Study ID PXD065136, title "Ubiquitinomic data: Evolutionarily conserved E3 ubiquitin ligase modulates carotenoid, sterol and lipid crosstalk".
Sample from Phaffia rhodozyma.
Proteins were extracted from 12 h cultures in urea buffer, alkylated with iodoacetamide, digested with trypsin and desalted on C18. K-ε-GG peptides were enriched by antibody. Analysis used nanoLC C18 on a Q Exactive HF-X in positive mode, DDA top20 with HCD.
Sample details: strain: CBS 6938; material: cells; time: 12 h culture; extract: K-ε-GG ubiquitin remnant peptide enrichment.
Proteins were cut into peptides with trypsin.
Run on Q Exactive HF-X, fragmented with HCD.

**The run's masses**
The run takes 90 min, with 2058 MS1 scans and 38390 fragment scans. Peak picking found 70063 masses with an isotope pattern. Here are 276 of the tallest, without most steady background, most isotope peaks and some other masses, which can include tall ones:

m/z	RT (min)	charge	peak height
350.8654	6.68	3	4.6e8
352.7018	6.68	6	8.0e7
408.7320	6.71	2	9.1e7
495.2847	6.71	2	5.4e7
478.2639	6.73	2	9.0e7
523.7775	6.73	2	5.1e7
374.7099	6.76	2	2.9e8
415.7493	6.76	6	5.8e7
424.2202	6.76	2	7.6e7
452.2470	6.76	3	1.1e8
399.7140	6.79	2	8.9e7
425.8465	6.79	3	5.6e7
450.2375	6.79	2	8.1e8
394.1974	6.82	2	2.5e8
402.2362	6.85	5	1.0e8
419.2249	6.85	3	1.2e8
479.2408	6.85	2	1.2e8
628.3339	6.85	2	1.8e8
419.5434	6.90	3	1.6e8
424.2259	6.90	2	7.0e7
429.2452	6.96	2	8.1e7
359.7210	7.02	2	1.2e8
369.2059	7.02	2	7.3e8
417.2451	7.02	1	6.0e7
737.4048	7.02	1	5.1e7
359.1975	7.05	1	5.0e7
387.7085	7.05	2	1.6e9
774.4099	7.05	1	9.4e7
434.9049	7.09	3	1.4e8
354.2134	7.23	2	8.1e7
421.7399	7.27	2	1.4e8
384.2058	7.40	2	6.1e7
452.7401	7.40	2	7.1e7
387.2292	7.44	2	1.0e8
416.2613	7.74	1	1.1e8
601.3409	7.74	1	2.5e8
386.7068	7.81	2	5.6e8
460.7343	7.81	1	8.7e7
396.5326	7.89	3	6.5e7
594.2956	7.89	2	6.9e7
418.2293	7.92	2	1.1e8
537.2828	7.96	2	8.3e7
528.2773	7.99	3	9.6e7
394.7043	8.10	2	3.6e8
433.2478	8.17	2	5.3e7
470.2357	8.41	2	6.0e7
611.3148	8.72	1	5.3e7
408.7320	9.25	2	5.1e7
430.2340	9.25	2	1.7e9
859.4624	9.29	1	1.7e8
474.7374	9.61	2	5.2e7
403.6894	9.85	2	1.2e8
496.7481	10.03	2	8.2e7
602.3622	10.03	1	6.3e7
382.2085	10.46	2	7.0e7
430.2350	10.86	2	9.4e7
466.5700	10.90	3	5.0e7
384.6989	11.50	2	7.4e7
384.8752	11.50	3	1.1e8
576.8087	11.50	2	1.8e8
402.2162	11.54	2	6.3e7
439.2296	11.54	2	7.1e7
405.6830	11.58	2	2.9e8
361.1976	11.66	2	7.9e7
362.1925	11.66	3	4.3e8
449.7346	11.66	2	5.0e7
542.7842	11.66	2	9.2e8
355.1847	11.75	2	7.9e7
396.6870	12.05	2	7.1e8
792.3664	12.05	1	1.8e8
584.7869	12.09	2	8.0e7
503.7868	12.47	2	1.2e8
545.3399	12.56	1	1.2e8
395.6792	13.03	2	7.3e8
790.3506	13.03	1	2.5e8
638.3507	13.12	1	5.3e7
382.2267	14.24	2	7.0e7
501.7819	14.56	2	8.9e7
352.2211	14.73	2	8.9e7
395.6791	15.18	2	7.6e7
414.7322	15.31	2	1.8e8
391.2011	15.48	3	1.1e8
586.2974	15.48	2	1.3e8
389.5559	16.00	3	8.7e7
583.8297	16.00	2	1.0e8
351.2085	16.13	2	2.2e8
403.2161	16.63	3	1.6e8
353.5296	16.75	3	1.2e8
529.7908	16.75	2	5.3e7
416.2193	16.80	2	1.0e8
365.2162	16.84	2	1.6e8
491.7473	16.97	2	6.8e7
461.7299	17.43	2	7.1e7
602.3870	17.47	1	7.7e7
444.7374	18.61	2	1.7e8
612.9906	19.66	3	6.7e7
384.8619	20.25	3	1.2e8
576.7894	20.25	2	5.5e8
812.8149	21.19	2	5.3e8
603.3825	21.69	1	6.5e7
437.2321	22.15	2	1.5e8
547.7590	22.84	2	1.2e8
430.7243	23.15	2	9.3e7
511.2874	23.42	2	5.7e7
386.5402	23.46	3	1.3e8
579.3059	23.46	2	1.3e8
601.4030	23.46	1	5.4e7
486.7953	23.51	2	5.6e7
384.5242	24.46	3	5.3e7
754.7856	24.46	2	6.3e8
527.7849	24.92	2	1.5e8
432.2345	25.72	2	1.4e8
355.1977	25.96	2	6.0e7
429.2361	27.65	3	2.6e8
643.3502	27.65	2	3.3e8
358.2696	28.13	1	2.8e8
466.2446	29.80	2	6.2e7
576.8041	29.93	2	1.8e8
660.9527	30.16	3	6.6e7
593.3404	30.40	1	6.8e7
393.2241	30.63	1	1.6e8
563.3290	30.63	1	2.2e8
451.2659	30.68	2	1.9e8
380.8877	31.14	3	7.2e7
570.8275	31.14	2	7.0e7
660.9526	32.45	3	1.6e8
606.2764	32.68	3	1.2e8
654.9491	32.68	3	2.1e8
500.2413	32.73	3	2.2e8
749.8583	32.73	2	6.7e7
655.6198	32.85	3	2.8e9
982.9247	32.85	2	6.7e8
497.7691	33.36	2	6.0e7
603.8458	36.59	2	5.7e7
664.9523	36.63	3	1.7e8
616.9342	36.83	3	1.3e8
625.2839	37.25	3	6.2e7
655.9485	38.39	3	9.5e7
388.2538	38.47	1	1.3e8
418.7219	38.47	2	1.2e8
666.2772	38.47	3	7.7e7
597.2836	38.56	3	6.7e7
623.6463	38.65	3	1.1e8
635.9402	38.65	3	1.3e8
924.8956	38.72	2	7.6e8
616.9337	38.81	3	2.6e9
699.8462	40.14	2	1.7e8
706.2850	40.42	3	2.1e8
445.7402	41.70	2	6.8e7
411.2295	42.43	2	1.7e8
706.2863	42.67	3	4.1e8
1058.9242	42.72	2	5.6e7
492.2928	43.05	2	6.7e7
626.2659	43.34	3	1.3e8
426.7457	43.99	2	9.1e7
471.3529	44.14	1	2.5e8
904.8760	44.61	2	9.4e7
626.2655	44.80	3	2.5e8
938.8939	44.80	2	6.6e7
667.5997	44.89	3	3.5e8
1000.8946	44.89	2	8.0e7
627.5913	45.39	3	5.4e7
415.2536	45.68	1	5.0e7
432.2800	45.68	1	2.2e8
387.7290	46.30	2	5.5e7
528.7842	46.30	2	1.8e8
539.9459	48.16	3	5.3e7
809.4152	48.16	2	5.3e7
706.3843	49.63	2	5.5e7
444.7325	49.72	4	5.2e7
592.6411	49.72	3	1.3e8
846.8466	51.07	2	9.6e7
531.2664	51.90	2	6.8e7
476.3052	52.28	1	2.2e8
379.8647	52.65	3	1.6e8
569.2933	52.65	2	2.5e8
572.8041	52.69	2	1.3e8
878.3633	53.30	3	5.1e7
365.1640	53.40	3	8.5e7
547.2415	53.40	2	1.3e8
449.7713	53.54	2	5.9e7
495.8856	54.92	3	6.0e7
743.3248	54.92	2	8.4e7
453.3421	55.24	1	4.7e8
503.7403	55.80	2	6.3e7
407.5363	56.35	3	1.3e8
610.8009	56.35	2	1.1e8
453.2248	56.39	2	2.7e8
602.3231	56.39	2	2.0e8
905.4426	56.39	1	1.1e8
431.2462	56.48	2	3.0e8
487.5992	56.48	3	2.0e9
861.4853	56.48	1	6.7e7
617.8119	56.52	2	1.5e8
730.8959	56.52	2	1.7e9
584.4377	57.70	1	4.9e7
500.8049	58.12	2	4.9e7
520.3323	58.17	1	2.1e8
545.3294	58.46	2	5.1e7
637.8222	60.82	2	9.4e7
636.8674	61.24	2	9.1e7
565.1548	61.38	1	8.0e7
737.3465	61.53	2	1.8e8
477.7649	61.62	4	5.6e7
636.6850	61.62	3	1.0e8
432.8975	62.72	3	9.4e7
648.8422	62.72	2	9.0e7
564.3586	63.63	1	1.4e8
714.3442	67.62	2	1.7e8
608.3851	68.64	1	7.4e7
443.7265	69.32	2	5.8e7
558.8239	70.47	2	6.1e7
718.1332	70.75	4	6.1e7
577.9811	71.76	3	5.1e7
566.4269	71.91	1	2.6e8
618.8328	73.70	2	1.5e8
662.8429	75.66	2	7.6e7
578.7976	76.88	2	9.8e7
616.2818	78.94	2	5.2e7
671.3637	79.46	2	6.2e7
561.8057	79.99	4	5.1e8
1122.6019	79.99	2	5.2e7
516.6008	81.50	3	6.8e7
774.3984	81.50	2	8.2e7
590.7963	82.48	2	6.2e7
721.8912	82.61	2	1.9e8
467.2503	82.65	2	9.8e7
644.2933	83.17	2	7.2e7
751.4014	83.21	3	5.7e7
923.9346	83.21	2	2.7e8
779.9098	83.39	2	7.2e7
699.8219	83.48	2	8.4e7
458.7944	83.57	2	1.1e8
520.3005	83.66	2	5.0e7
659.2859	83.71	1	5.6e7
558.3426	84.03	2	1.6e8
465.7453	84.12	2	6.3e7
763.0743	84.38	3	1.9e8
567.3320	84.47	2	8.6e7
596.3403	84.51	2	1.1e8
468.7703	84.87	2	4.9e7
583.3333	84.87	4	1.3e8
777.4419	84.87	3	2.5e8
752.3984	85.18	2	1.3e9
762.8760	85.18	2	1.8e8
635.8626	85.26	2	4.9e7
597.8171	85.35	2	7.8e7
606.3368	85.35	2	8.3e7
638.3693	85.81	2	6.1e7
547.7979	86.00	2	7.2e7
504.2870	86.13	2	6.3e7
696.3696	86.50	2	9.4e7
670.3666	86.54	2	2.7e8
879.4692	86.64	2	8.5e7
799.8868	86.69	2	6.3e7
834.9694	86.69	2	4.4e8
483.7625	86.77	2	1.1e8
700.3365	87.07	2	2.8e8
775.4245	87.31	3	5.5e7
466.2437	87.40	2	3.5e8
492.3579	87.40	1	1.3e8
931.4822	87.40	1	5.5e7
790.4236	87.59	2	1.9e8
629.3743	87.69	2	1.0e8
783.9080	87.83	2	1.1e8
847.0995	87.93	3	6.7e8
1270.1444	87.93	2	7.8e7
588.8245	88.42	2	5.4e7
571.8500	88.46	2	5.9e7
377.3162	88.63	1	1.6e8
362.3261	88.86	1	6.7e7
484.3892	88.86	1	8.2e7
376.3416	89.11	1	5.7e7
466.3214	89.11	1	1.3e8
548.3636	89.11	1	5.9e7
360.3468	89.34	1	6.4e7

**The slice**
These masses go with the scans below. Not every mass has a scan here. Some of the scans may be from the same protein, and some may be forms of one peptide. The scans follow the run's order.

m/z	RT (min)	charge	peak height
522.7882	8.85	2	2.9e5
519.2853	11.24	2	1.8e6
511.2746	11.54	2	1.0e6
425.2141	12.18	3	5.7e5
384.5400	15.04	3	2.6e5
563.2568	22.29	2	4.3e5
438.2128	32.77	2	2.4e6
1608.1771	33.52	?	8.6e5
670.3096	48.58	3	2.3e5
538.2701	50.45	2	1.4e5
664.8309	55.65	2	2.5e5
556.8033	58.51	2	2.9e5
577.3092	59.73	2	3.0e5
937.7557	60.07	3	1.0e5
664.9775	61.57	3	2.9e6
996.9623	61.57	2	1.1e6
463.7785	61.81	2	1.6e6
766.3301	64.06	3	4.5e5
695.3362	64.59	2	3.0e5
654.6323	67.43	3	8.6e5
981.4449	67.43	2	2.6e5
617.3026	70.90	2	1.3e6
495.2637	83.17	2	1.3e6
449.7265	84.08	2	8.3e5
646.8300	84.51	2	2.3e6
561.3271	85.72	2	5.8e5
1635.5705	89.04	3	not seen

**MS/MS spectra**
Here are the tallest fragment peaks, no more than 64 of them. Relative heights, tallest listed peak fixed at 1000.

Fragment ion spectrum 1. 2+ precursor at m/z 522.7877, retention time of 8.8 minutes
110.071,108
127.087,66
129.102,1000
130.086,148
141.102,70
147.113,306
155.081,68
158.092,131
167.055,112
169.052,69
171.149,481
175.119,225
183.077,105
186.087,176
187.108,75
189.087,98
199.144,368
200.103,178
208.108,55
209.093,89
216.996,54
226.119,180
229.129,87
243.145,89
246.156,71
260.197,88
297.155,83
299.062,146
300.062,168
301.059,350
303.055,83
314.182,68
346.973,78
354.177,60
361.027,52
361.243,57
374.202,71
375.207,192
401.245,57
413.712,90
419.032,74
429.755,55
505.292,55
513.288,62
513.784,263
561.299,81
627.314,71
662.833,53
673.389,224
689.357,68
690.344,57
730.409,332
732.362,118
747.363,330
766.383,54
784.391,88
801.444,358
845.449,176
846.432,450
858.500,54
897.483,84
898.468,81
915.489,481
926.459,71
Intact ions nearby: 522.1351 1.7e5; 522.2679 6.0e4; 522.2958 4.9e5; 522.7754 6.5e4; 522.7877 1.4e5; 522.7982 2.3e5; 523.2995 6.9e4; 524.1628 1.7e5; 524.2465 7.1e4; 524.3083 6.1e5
Likeliest peptide: VVVGEGK(+114.04)DK (confident, 99%)
Protein: chitin synthase (A0A0F7SNS8, Phaffia rhodozyma)
Peak labels: 129.10 is y1-H2O, 130.09 is y1-NH3, 147.11 is y1, 171.15 is a2, 199.14 is b2, 513.78 is p-H2O²⁺, 561.30 is y4, 690.34 is y5, 747.36 is y6, 846.43 is y7, 898.47 is b8
Likely co-fragmented peptide: KNAGPAGSTLK [z=2] - 243.15 is b2, 260.20 is y2, 314.18 is b3, 361.24 is y3, 673.39 is y7, 730.41 is y8, 784.39 is b9, 801.44 is y9, 897.48 is b10, 915.49 is y10

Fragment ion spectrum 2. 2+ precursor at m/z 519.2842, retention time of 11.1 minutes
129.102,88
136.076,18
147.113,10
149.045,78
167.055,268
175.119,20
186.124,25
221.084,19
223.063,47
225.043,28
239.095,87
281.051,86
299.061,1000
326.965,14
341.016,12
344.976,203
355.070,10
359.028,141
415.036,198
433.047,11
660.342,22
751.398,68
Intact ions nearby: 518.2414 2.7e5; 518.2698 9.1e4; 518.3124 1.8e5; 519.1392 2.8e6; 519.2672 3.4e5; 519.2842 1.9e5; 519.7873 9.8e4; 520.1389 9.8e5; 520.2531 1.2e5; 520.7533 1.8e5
Likeliest peptide: TGKPSASVYK (possible, 60%)
Protein: Vacuolar protein sorting-associated protein (A0A0F7SW52, Phaffia rhodozyma), if the peptide is right
Peak labels: 129.10 is y1-H2O, 136.08 is imm(Y), 147.11 is y1, 751.40 is y7

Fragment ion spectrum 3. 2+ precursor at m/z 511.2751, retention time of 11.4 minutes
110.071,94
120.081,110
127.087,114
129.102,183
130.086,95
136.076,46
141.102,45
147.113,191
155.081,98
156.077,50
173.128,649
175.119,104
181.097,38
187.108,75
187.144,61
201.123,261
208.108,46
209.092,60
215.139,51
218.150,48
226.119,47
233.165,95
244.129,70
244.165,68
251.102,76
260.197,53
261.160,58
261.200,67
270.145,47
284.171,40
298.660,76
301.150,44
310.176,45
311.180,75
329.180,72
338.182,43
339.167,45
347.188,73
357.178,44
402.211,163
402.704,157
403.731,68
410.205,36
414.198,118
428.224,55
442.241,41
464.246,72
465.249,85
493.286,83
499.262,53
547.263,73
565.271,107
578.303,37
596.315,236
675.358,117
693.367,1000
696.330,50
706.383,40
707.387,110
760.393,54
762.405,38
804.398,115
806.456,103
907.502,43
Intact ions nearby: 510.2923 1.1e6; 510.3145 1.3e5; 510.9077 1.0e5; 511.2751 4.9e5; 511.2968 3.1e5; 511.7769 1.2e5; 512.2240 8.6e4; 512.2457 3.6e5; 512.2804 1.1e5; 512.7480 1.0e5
Likeliest peptide: SLQPPAGSHK (confident, 99%)
Protein: Ribokinase (A0A0F7SUF5, Phaffia rhodozyma)
Peak labels: 110.07 is imm(H), 129.10 is y1-H2O, 130.09 is y1-NH3, 147.11 is y1, 173.13 is a2, 201.12 is b2, 226.12 is internal QP, 284.17 is y2, 298.66 is y6²⁺, 329.18 is b3, 338.18 is y7-H2O²⁺, 347.19 is y7²⁺, 402.21 is y8-H2O²⁺, 402.70 is y8-NH3²⁺, 410.21 is internal PPAGS, 428.22 is y4, 499.26 is y5, 547.26 is internal PPAGSH, 578.30 is y6-H2O, 596.32 is y6, 675.36 is y7-H2O, 693.37 is y7, 804.40 is y8-NH3

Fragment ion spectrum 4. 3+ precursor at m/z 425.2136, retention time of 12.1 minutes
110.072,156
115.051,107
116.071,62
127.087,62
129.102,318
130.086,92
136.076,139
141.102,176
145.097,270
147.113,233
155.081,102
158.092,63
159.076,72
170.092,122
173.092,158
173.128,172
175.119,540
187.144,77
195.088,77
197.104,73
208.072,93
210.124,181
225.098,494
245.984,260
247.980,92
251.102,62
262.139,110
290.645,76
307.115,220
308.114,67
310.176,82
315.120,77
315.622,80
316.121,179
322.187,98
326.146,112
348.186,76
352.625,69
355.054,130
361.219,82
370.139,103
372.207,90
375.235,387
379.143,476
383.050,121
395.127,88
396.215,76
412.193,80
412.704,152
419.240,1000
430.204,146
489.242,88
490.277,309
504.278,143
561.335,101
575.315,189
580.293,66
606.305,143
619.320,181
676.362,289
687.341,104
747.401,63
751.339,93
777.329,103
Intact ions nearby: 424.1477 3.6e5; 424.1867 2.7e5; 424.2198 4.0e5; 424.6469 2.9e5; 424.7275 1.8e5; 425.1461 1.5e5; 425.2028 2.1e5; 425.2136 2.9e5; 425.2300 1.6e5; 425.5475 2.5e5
Likeliest peptide: SHTSK(+114.04)EAPFR (confident, 99%)
Protein: Vacuolar protein sorting-associated protein (A0A0F7SW52, Phaffia rhodozyma)
Peak labels: 110.07 is imm(H), 158.09 is y1-NH3, 175.12 is y1, 197.10 is a2, 210.12 is y3²⁺, 225.10 is b2, 322.19 is y2, 326.15 is b3, 419.24 is y3, 490.28 is y4, 619.32 is y5

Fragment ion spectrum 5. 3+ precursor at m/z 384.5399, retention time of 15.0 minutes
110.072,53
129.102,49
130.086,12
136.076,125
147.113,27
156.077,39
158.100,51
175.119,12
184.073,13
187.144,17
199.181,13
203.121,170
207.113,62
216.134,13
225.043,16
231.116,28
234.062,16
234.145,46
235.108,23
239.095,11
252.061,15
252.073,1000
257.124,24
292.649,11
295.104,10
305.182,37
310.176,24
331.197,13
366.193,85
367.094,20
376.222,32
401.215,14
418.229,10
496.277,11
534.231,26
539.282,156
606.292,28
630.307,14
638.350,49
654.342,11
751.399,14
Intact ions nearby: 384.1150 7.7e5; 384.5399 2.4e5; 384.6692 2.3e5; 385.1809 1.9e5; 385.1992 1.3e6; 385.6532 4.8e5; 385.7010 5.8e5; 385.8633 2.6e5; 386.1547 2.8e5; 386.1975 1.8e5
Likeliest peptide: TGK(+114.04)PSASVYK (probable, 90%)
Protein: Vacuolar protein sorting-associated protein (A0A0F7SW52, Phaffia rhodozyma)
Peak labels: 129.10 is y1-H2O, 130.09 is y1-NH3, 136.08 is imm(Y), 147.11 is y1, 310.18 is y2, 401.22 is b3, 496.28 is y4, 654.34 is y6, 751.40 is y7
Likely co-fragmented peptide: MVYAASK [z=2] - 231.12 is b2, 234.15 is y2, 305.18 is y3, 376.22 is y4, 539.28 is y5, 638.35 is y6

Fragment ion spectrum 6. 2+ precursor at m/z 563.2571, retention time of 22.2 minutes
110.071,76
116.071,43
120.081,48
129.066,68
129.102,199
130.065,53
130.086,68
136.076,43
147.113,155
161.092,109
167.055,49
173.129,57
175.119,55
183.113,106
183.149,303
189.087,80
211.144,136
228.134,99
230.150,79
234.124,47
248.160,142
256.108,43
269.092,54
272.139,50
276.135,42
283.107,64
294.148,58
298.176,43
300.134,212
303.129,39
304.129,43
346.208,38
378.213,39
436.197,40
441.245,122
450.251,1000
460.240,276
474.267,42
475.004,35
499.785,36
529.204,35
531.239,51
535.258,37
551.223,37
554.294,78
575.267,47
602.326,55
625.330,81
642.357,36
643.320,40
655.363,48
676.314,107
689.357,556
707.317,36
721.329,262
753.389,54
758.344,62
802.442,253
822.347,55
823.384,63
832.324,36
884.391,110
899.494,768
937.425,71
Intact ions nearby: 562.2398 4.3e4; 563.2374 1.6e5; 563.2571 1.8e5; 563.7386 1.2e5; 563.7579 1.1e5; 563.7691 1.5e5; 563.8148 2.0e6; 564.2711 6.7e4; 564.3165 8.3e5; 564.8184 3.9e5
Likeliest peptide: TSNFTDPDTK (confident, 99%)
Protein: Vacuolar protein sorting-associated protein (A0A0F7SW52, Phaffia rhodozyma)
Peak labels: 120.08 is imm(F), 129.10 is y1-H2O, 130.09 is y1-NH3, 147.11 is y1, 161.09 is a2, 189.09 is b2, 230.15 is y2-H2O, 248.16 is y2, 303.13 is b3, 460.24 is y4, 575.27 is y5, 676.31 is y6, 823.38 is y7, 937.43 is y8
Likely co-fragmented peptide: GAVPLSQQAQK [z=2] - 129.07 is b2, 228.13 is b3, 346.21 is y3, 474.27 is y4, 602.33 is y5, 689.36 is y6, 802.44 is y7, 899.49 is y8

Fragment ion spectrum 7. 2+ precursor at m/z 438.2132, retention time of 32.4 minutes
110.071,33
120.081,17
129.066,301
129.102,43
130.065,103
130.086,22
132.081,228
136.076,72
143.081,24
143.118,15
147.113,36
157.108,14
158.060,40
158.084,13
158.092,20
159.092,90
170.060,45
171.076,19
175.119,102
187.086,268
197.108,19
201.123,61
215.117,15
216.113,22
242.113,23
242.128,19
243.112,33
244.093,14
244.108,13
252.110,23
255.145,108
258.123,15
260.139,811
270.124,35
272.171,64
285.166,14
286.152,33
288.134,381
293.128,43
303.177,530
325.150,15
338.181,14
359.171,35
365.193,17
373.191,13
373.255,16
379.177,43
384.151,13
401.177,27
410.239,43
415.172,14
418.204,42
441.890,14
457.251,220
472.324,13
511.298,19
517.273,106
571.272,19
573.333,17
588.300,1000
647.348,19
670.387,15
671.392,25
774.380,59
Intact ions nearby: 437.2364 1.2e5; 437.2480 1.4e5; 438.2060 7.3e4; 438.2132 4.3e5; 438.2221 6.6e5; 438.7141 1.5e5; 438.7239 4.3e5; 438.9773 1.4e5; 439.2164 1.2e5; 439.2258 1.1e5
Likeliest peptide: TWMGQPR (confident, 99%)
Protein: Vacuolar protein sorting-associated protein (A0A0F7SW52, Phaffia rhodozyma)
Peak labels: 157.11 is y1-H2O, 158.09 is y1-NH3, 159.09 is imm(W), 175.12 is y1, 255.15 is y2-NH3, 260.14 is a2, 270.12 is b2-H2O, 272.17 is y2, 288.13 is b2, 379.18 is y6-NH3²⁺, 457.25 is y4

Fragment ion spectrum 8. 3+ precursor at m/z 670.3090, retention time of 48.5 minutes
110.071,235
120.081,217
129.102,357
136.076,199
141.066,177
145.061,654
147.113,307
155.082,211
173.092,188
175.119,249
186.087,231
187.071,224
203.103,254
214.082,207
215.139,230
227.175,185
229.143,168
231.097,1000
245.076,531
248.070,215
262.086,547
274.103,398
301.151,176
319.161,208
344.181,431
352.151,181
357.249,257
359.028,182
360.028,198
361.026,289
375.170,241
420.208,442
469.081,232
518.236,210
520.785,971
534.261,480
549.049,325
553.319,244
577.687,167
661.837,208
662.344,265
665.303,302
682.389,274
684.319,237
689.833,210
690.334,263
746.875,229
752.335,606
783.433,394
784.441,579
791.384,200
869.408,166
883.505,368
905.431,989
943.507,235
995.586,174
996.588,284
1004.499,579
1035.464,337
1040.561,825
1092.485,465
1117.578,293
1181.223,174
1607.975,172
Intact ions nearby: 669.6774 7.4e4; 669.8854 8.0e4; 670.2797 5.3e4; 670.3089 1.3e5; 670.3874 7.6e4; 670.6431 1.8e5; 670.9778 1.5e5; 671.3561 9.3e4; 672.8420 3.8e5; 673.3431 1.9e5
Likeliest peptide: SGEDELGGM(+15.99)IVNEK(+114.04)TGDK (confident, 99%)
Protein: chitin synthase (A0A0F7SNS8, Phaffia rhodozyma)
Peak labels: 129.10 is y1-H2O, 145.06 is b2, 147.11 is y1, 262.09 is internal GGM(+15.99), 274.10 is b3, 301.15 is y3-H2O, 319.16 is y3, 375.17 is internal LGGM(+15.99), 420.21 is y4, 662.34 is y5, 689.83 is y12²⁺, 690.33 is y12²⁺ iso1, 791.38 is y6, 905.43 is y7, 1004.50 is y8, 1117.58 is y9
Likely co-fragmented peptide: SC(+57.02)GPWSMGTSNR [z=2] - 175.12 is y1, 248.07 is b2, 534.26 is y5, 665.30 is y6, 752.34 is y7, 1035.46 is y9, 1092.49 is y10

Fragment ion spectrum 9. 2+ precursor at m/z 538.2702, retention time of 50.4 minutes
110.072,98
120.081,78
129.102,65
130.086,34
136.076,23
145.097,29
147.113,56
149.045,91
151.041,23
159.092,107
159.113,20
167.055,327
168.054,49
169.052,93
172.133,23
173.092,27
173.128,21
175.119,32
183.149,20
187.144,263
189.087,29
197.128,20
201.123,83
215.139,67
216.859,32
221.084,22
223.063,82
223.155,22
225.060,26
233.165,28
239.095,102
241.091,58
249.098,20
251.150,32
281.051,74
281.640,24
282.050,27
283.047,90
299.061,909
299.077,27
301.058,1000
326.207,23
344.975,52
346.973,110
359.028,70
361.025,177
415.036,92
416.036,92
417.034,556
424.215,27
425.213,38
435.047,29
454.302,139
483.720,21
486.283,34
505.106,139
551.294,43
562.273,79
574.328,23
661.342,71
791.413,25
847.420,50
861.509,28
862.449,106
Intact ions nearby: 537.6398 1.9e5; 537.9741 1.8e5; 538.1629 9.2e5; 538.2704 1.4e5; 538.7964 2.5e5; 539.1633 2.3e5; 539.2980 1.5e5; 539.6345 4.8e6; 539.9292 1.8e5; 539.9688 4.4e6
Likeliest peptide: DIWVHSYR (probable, 90%)
Protein: Vacuolar protein sorting-associated protein 26 (A0A0F7SRB9, Phaffia rhodozyma)
Peak labels: 110.07 is imm(H), 136.08 is imm(Y), 159.09 is imm(W), 175.12 is y1, 201.12 is a2, 281.64 is y4²⁺, 424.22 is y6²⁺, 425.21 is y3, 562.27 is y4, 661.34 is y5, 847.42 is y6

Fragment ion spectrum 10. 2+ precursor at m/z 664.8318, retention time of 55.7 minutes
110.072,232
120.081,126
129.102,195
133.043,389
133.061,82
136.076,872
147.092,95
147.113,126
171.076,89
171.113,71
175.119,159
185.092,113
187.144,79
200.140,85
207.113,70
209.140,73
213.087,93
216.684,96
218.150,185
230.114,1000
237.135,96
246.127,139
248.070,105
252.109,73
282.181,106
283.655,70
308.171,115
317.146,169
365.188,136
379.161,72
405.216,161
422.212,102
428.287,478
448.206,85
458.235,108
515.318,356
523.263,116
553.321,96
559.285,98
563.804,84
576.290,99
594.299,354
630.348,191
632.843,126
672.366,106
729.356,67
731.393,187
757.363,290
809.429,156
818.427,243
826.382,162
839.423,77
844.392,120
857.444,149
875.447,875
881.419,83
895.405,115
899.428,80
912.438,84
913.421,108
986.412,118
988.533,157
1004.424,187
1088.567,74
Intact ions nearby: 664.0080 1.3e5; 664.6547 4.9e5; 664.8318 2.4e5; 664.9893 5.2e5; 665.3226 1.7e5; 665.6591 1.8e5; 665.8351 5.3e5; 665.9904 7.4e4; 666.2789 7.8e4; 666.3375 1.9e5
Likeliest peptide: SDGFIHLTPGER (probable, 90%)
Protein: Vacuolar protein sorting-associated protein (A0A0F7SW52, Phaffia rhodozyma)
Peak labels: 110.07 is imm(H), 120.08 is imm(F), 175.12 is y1, 405.22 is y7²⁺, 458.24 is y4, 559.29 is y5, 563.80 is y10²⁺, 672.37 is y6, 809.43 is y7
Likely co-fragmented peptide: GIHNTAYSC(+57.02)LGSTDSPLAK [z=3] - 147.11 is y1, 171.11 is b2, 218.15 is y2, 308.17 is b3, 422.21 is b4, 428.29 is y4, 515.32 is y5, 523.26 is b5, 594.30 is b6, 630.35 is y6, 731.39 is y7, 757.36 is b7, 818.43 is y8, 844.39 is b8, 875.45 is y9, 988.53 is y10, 1004.42 is b9

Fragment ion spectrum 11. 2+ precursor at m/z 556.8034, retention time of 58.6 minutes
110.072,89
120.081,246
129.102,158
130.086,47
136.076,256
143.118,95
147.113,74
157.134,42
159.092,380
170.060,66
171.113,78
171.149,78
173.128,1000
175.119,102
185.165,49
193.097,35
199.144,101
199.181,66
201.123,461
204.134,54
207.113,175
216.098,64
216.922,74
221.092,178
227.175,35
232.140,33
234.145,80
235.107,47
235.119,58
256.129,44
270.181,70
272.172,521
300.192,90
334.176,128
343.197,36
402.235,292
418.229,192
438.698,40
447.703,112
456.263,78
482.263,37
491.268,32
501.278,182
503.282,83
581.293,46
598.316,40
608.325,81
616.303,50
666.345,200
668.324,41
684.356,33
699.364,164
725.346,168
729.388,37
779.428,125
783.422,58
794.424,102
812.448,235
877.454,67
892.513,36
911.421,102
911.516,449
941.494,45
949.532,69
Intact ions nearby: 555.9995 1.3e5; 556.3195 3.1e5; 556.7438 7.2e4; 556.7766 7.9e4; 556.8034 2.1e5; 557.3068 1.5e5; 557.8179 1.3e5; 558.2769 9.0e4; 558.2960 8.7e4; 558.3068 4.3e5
Likeliest peptide: YGLIYTPASK (confident, 99%)
Protein: Ribokinase (A0A0F7SUF5, Phaffia rhodozyma)
Peak labels: 129.10 is y1-H2O, 130.09 is y1-NH3, 136.08 is imm(Y), 147.11 is y1, 193.10 is a2, 221.09 is b2, 234.15 is y2, 334.18 is b3, 402.24 is y4, 503.28 is y5, 666.35 is y6, 779.43 is y7, 892.51 is y8, 949.53 is y9

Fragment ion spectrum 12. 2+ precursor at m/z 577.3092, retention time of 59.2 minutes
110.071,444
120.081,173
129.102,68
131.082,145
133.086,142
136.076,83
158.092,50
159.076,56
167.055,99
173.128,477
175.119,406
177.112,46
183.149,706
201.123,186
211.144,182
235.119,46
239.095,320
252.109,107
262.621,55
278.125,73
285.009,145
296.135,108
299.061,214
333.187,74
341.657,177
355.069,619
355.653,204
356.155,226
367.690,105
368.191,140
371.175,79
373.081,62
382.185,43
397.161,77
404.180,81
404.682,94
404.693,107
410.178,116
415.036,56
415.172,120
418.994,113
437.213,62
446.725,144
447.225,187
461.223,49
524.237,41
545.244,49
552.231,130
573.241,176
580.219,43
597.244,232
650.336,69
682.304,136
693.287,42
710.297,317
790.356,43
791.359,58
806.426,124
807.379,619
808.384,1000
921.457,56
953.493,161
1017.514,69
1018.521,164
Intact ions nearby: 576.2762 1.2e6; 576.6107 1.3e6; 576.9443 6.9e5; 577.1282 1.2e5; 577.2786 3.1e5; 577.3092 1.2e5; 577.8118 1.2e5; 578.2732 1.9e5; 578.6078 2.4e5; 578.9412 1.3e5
Likeliest peptide: TVFGVTDSISK (probable, 90%)
Protein: Vacuolar protein sorting-associated protein (A0A0F7SW52, Phaffia rhodozyma)
Peak labels: 120.08 is imm(F), 129.10 is y1-H2O, 173.13 is a2, 201.12 is b2, 650.34 is y6, 806.43 is y8, 953.49 is y9

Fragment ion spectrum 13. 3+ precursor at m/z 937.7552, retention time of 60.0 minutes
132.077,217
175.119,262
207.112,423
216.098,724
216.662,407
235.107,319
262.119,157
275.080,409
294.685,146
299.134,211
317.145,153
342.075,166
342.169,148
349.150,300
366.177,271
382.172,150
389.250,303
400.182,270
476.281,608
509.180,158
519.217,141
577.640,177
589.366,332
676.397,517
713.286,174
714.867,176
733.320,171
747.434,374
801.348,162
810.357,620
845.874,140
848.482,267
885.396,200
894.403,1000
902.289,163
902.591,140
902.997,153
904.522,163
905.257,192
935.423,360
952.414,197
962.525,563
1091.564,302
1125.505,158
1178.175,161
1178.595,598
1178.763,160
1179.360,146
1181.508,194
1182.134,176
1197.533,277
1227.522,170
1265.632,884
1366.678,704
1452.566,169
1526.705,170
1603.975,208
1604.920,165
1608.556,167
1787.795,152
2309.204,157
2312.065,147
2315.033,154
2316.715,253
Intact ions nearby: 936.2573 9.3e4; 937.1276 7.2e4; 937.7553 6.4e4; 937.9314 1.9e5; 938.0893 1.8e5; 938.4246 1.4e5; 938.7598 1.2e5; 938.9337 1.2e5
Likeliest peptide: TNTTGSAYLDPAPGHTYEPYDNAGGNK (probable, 90%)
Protein: chitin synthase (A0A0F7SNS8, Phaffia rhodozyma)
Peak labels: 216.10 is b2, 299.13 is b3-H2O, 317.15 is b3, 400.18 is b4-H2O, 733.32 is y13²⁺, 801.35 is y15-H2O²⁺, 810.36 is y15²⁺, 845.87 is y16²⁺, 885.40 is y17-H2O²⁺, 894.40 is y17²⁺, 935.42 is y9, 1125.51 is y21²⁺, 1197.53 is y23²⁺, 1227.52 is y11, 1787.80 is y17
Likely co-fragmented peptide: SFNC(+57.02)TSSENTASLSTLR [z=2] - 175.12 is y1, 235.11 is b2, 349.15 is b3, 389.25 is y3, 476.28 is y4, 509.18 is b4, 589.37 is y5, 676.40 is y6, 747.43 is y7, 848.48 is y8, 962.53 is y9, 1091.56 is y10, 1178.60 is y11, 1265.63 is y12, 1366.68 is y13, 1526.71 is y14

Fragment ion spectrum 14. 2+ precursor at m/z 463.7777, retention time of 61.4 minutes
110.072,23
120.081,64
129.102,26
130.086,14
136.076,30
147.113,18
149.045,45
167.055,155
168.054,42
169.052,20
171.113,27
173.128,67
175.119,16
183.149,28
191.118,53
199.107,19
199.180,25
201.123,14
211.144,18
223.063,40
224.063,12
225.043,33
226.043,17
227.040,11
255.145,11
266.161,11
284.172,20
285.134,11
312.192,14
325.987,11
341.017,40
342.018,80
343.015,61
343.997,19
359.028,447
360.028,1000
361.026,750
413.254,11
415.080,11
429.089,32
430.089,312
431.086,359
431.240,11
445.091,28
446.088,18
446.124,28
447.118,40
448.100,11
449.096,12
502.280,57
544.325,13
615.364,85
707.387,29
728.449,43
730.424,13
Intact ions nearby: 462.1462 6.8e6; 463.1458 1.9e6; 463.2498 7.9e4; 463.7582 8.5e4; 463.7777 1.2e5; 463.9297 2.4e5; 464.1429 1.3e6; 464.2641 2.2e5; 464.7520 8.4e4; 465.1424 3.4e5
Likeliest peptide: TPIIVMPR (probable, 90%)
Protein: Vacuolar protein sorting-associated protein (A0A0F7SW52, Phaffia rhodozyma)
Peak labels: 171.11 is a2, 175.12 is y1, 199.11 is b2, 255.15 is y2-NH3, 312.19 is b3, 413.25 is y7²⁺, 502.28 is y4, 615.36 is y5, 728.45 is y6

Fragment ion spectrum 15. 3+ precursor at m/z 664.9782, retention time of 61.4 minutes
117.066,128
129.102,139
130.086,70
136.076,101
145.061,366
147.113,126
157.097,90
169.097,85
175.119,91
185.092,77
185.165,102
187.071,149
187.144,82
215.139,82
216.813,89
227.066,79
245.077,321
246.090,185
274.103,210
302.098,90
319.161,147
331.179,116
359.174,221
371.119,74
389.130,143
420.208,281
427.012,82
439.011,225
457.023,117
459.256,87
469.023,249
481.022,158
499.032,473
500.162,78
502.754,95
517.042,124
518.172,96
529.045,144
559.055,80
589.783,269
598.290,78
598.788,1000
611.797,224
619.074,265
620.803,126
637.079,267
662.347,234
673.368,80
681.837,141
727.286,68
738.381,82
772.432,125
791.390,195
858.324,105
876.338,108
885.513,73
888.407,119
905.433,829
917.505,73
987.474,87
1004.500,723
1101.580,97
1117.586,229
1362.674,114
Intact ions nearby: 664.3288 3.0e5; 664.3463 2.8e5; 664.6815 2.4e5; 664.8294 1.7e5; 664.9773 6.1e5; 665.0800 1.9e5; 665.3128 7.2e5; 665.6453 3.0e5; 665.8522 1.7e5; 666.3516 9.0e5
Against scan 8, this peptide measures about 15.99 Da lighter. Shared peaks include scan 8's y1, y3, y4, y5, y6, y7, y8 and y9. Shifted by that mass, divided by the ion's charge: that scan's y12²⁺ to 681.84.
Likeliest peptide: SGEDELGGMIVNEK(+114.04)TGDK (confident, 99%)
Protein: chitin synthase (A0A0F7SNS8, Phaffia rhodozyma)
Peak labels: 117.07 is a2, 129.10 is y1-H2O, 130.09 is y1-NH3, 145.06 is b2, 147.11 is y1, 187.07 is internal GE, 227.07 is internal ED-H2O, 245.08 is internal ED, 246.09 is internal GGM, 274.10 is b3, 302.10 is internal GED, 319.16 is y3, 359.17 is internal LGGM, 371.12 is b4-H2O, 389.13 is b4, 420.21 is y4, 500.16 is b5-H2O, 502.75 is y8²⁺, 518.17 is b5, 662.35 is y5, 681.84 is y12²⁺, 727.29 is b8-H2O, 738.38 is y13²⁺, 791.39 is y6, 858.32 is b9-H2O, 876.34 is b9, 888.41 is y7-NH3, 905.43 is y7, 987.47 is y8-NH3, 1004.50 is y8, 1117.59 is y9, 1362.67 is y12

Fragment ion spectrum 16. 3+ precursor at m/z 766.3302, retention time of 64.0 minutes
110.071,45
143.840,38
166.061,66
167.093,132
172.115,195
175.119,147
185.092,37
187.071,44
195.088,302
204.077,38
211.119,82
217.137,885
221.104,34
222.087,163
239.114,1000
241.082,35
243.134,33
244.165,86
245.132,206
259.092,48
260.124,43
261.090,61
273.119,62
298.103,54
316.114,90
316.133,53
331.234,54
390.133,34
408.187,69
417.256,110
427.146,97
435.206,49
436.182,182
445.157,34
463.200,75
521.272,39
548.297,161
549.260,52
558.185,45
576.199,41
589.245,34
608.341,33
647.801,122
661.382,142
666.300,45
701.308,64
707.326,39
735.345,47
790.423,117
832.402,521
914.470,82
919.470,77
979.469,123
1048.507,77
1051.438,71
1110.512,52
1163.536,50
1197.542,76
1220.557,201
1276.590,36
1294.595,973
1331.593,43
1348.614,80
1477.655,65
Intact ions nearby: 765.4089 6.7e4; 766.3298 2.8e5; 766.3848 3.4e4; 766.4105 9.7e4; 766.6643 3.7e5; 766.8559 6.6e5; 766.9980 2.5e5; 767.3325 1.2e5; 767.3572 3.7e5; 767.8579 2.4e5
Likeliest peptide: MIEGEEMEQGDEEELMK(+114.04)R (confident, 99%)
Protein: Permease of the major facilitator superfamily (A0A0F7SG50, Phaffia rhodozyma)
Peak labels: 175.12 is y1, 217.14 is a2, 245.13 is b2, 298.10 is internal EGE-H2O, 316.11 is internal EGE, 390.13 is internal EEM, 417.26 is y2, 445.16 is internal EGEE, 548.30 is y3, 661.38 is y4, 666.30 is y10-NH3²⁺, 790.42 is y5, 919.47 is y6, 1048.51 is y7, 1163.54 is y8, 1220.56 is y9, 1331.59 is y10-NH3, 1348.61 is y10, 1477.66 is y11

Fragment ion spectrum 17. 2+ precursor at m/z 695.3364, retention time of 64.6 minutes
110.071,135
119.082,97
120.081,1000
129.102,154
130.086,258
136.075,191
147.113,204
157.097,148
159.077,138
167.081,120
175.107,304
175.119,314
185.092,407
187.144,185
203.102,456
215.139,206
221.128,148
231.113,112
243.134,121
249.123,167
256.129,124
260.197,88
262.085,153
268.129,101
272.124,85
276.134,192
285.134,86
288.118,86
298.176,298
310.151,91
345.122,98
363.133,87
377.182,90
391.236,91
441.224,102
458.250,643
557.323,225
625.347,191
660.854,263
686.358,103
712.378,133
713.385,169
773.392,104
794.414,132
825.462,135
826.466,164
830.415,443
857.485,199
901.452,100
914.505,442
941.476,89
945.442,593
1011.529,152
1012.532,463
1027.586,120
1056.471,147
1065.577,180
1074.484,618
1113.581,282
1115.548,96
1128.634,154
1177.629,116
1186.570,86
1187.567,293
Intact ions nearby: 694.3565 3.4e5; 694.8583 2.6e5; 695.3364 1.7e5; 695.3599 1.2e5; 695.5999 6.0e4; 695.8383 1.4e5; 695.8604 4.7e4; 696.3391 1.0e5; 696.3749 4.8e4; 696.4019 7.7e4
Likeliest peptide: TTIEDGSEVPWR (confident, 99%)
Protein: Vacuolar protein sorting-associated protein (A0A0F7SW52, Phaffia rhodozyma)
Peak labels: 175.11 is a2, 175.12 is y1, 185.09 is b2-H2O, 203.10 is b2, 298.18 is b3-H2O, 441.22 is y3-NH3, 458.25 is y3, 557.32 is y4, 686.36 is y5, 773.39 is y6, 830.42 is y7, 945.44 is y8, 1056.47 is y9-H2O, 1074.48 is y9, 1187.57 is y10

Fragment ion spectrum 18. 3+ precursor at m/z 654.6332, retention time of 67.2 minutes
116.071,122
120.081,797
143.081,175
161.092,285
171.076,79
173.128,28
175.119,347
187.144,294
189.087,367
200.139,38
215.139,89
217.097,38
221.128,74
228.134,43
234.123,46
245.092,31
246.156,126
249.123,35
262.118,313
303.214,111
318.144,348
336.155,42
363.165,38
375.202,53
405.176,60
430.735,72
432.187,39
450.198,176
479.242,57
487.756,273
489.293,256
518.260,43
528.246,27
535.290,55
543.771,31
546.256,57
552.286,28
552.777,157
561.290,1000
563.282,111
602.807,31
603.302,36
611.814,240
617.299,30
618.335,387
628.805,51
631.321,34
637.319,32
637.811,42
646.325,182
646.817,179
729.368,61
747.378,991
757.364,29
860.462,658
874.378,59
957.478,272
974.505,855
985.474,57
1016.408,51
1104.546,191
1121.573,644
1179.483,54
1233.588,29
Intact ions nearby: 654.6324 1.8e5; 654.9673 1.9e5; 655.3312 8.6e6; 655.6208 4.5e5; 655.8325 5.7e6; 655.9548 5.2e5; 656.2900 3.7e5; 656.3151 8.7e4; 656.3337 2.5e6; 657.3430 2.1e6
Likeliest peptide: TLFGINHYTGSC(+57.02)SYDAR (probable, 90%)
Protein: chitin synthase (A0A0F7SNS8, Phaffia rhodozyma)
Peak labels: 120.08 is imm(F), 175.12 is y1, 187.14 is a2, 215.14 is b2, 246.16 is y2, 543.77 is b10-H2O²⁺, 552.78 is b10²⁺, 874.38 is y15²⁺, 1016.41 is y9, 1104.55 is b10, 1179.48 is y10
Likely co-fragmented peptide: STFNLEEWKR [z=2] - 189.09 is b2, 303.21 is y2, 336.16 is b3, 450.20 is b4, 489.29 is y3, 563.28 is b5, 618.34 is y4, 747.38 is y5, 860.46 is y6, 974.51 is y7, 1121.57 is y8

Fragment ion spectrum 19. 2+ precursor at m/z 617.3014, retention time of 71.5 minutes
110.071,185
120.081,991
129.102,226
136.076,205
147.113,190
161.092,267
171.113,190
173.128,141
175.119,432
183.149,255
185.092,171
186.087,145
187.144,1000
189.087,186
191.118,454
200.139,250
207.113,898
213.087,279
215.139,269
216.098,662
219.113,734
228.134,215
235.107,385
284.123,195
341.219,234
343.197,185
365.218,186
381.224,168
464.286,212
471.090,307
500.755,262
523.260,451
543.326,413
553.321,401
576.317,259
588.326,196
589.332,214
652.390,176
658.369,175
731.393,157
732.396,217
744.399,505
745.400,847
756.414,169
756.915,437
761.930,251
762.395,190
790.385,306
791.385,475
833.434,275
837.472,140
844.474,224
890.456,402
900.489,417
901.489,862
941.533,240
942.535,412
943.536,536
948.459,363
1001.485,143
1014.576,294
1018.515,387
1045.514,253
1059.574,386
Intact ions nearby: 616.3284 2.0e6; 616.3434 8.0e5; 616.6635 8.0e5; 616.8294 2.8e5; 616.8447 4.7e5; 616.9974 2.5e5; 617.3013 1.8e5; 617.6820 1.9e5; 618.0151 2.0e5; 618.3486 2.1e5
Likeliest peptide: TSPDAWAQMVK (probable, 90%)
Protein: Carnitine O-acetyltransferase, mitochondrial (A0A0F7SSX3, Phaffia rhodozyma)
Peak labels: 129.10 is y1-H2O, 147.11 is y1, 161.09 is a2, 189.09 is b2, 523.26 is y9²⁺, 576.32 is y5, 762.40 is y6, 833.43 is y7, 948.46 is y8, 1045.51 is y9

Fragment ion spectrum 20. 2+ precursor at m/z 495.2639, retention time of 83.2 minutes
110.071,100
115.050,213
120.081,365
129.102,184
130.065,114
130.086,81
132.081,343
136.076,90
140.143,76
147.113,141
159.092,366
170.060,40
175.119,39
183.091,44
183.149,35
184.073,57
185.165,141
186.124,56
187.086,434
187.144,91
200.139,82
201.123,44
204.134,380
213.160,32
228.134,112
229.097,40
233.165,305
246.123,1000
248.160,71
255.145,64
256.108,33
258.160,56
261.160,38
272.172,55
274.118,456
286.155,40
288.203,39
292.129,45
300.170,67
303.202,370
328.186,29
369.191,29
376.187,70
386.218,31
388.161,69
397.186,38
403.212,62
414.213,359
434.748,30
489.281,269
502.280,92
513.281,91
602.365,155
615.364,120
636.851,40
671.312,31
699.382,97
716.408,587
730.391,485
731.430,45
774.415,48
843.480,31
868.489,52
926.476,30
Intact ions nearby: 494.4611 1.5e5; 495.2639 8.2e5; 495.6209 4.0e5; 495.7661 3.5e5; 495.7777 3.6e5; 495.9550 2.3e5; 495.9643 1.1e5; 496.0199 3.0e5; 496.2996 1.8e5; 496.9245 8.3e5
Likeliest peptide: SWNLWVGK (confident, 99%)
Protein: Carnitine O-acetyltransferase, mitochondrial (A0A0F7SSX3, Phaffia rhodozyma)
Peak labels: 129.10 is y1-H2O, 130.09 is y1-NH3, 147.11 is y1, 159.09 is imm(W), 186.12 is y2-H2O, 200.14 is internal NL-CO, 204.13 is y2, 228.13 is internal NL, 246.12 is a2, 256.11 is b2-H2O, 258.16 is internal WV-CO, 274.12 is b2, 286.16 is internal WV, 300.17 is internal LW, 303.20 is y3, 388.16 is b3, 414.21 is internal WNL, 489.28 is y4, 513.28 is internal NLWV, 602.37 is y5, 699.38 is y6-NH3, 716.41 is y6

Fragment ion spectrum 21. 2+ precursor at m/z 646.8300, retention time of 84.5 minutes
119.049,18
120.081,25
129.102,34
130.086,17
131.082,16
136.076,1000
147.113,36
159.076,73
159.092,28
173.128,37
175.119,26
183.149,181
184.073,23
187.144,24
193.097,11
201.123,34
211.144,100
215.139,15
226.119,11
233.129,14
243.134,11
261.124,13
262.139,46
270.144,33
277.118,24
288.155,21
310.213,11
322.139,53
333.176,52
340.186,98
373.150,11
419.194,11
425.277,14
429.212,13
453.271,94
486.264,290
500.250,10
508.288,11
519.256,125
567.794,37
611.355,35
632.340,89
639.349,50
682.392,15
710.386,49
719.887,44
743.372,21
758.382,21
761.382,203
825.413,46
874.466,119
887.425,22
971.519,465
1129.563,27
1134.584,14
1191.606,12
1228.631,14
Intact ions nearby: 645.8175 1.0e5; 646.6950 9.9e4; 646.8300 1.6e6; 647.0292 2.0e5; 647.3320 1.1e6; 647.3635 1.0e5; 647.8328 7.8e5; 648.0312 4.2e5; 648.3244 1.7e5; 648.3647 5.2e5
Likeliest peptide: TGYPIELWADK (confident, 99%)
Protein: Vacuolar protein sorting-associated protein (A0A0F7SW52, Phaffia rhodozyma)
Peak labels: 129.10 is y1-H2O, 130.09 is y1-NH3, 131.08 is a2, 136.08 is imm(Y), 147.11 is y1, 159.08 is b2, 159.09 is imm(W), 183.15 is internal PI-CO, 211.14 is internal PI, 215.14 is internal IE-CO, 233.13 is internal YP-CO, 243.13 is internal IE, 261.12 is internal YP, 262.14 is y2, 322.14 is b3, 333.18 is y3, 340.19 is internal PIE, 373.15 is internal WAD, 419.19 is b4, 429.21 is internal ELW, 453.27 is internal PIEL, 486.26 is y8²⁺, 500.25 is internal ELWA, 519.26 is y4, 567.79 is y9²⁺, 632.34 is y5, 639.35 is internal PIELW, 710.39 is internal PIELWA, 743.37 is y6-H2O, 761.38 is y6, 874.47 is y7, 971.52 is y8, 1134.58 is y9, 1191.61 is y10

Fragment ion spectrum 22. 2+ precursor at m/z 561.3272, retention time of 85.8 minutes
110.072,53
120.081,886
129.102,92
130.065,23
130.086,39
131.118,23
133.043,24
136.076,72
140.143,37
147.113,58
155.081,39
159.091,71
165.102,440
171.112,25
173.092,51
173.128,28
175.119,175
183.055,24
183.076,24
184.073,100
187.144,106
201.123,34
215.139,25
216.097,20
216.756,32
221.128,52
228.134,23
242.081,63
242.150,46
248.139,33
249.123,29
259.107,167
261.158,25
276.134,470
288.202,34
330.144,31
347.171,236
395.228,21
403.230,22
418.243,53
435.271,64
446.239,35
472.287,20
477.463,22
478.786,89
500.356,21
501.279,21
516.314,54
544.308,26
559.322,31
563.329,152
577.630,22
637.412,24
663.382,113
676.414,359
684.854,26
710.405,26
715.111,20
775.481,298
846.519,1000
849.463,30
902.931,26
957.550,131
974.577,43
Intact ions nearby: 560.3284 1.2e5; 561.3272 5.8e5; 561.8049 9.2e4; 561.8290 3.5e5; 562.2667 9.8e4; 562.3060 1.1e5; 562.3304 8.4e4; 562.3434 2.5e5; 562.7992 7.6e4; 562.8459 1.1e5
Likeliest peptide: FQAVIQFLR (confident, 99%)
Protein: Ubiquitin-like protein ATG12 (A0A0F7SG94, Phaffia rhodozyma)
Peak labels: 120.08 is imm(F), 171.11 is internal AV, 175.12 is y1, 242.15 is internal IQ, 248.14 is a2, 259.11 is b2-NH3, 261.16 is internal FL, 276.13 is b2, 288.20 is y2, 330.14 is b3-NH3, 347.17 is b3, 418.24 is y3-NH3, 435.27 is y3, 446.24 is b4, 559.32 is b5, 563.33 is y4, 676.41 is y5, 775.48 is y6, 846.52 is y7, 957.55 is y8-NH3, 974.58 is y8

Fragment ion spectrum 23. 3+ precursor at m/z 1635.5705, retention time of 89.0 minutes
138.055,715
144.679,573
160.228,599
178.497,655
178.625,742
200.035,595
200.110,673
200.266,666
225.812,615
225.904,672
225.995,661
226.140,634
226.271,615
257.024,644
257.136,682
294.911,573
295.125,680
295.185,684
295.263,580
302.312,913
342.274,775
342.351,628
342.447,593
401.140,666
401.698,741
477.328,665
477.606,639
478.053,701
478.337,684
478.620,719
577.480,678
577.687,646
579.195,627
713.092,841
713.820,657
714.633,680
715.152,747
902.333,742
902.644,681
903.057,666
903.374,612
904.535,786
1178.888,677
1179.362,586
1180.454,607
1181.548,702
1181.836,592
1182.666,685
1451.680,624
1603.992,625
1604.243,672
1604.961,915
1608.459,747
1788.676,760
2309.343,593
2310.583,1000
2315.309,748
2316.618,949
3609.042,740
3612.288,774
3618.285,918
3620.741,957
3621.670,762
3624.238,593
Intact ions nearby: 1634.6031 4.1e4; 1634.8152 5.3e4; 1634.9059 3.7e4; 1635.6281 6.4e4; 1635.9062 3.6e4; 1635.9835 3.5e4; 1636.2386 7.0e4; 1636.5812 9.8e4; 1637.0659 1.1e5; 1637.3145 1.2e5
Likeliest peptide: not identified

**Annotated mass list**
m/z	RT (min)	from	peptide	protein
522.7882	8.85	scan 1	VVVGEGK(+114.04)DK	chitin synthase (A0A0F7SNS8)
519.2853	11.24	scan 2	TGKPSASVYK (uncertain)	Vacuolar protein sorting-associated protein (A0A0F7SW52), if the peptide is right
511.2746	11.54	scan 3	SLQPPAGSHK	Ribokinase (A0A0F7SUF5)
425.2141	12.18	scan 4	SHTSK(+114.04)EAPFR	Vacuolar protein sorting-associated protein (A0A0F7SW52)
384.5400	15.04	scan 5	TGK(+114.04)PSASVYK	Vacuolar protein sorting-associated protein (A0A0F7SW52)
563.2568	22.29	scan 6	TSNFTDPDTK	Vacuolar protein sorting-associated protein (A0A0F7SW52)
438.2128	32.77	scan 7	TWMGQPR	Vacuolar protein sorting-associated protein (A0A0F7SW52)
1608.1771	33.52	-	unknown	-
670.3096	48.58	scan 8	SGEDELGGM(+15.99)IVNEK(+114.04)TGDK	chitin synthase (A0A0F7SNS8)
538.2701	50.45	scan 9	DIWVHSYR	Vacuolar protein sorting-associated protein 26 (A0A0F7SRB9)
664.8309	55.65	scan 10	SDGFIHLTPGER	Vacuolar protein sorting-associated protein (A0A0F7SW52)
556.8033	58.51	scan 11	YGLIYTPASK	Ribokinase (A0A0F7SUF5)
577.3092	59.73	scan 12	TVFGVTDSISK	Vacuolar protein sorting-associated protein (A0A0F7SW52)
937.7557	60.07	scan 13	TNTTGSAYLDPAPGHTYEPYDNAGGNK	chitin synthase (A0A0F7SNS8)
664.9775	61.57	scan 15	SGEDELGGMIVNEK(+114.04)TGDK	chitin synthase (A0A0F7SNS8)
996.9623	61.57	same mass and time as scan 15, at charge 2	SGEDELGGMIVNEK(+114.04)TGDK	chitin synthase (A0A0F7SNS8)
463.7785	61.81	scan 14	TPIIVMPR	Vacuolar protein sorting-associated protein (A0A0F7SW52)
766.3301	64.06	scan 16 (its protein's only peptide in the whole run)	MIEGEEMEQGDEEELMK(+114.04)R	Permease of the major facilitator superfamily (A0A0F7SG50) (rests on one peptide)
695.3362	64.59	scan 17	TTIEDGSEVPWR	Vacuolar protein sorting-associated protein (A0A0F7SW52)
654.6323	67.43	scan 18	TLFGINHYTGSC(+57.02)SYDAR	chitin synthase (A0A0F7SNS8)
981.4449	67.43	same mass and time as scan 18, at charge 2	TLFGINHYTGSC(+57.02)SYDAR	chitin synthase (A0A0F7SNS8)
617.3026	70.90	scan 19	TSPDAWAQMVK	Carnitine O-acetyltransferase, mitochondrial (A0A0F7SSX3)
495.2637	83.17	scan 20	SWNLWVGK	Carnitine O-acetyltransferase, mitochondrial (A0A0F7SSX3)
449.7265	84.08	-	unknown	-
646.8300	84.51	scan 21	TGYPIELWADK	Vacuolar protein sorting-associated protein (A0A0F7SW52)
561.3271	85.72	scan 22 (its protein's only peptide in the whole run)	FQAVIQFLR	Ubiquitin-like protein ATG12 (A0A0F7SG94) (rests on one peptide)
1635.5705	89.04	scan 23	unknown	-

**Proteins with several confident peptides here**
- Scans 1, 8, 13, 15 and 18: 4 peptides of chitin synthase (A0A0F7SNS8, Phaffia rhodozyma). These scans cover residues 554-570, 832-858, 893-910 and 1712-1720 of its 1992 residues.
- Scans 3 and 11: 2 peptides of Ribokinase (A0A0F7SUF5, Phaffia rhodozyma). These scans cover residues 247-256 and 284-293 of its 369 residues.
- Scans 4, 5, 6, 7, 10, 12, 14, 17 and 21: 9 peptides of Vacuolar protein sorting-associated protein (A0A0F7SW52, Phaffia rhodozyma). These scans cover residues 1260-1267, 1342-1351, 1920-1930, 1940-1951, 2045-2054, 2107-2116, 2271-2277, 2387-2398 and 2929-2939 of its 3189 residues. Scan 2 may belong here too.
- Scans 19 and 20: 2 peptides of Carnitine O-acetyltransferase, mitochondrial (A0A0F7SSX3, Phaffia rhodozyma). These scans cover residues 330-337 and 453-463 of its 654 residues.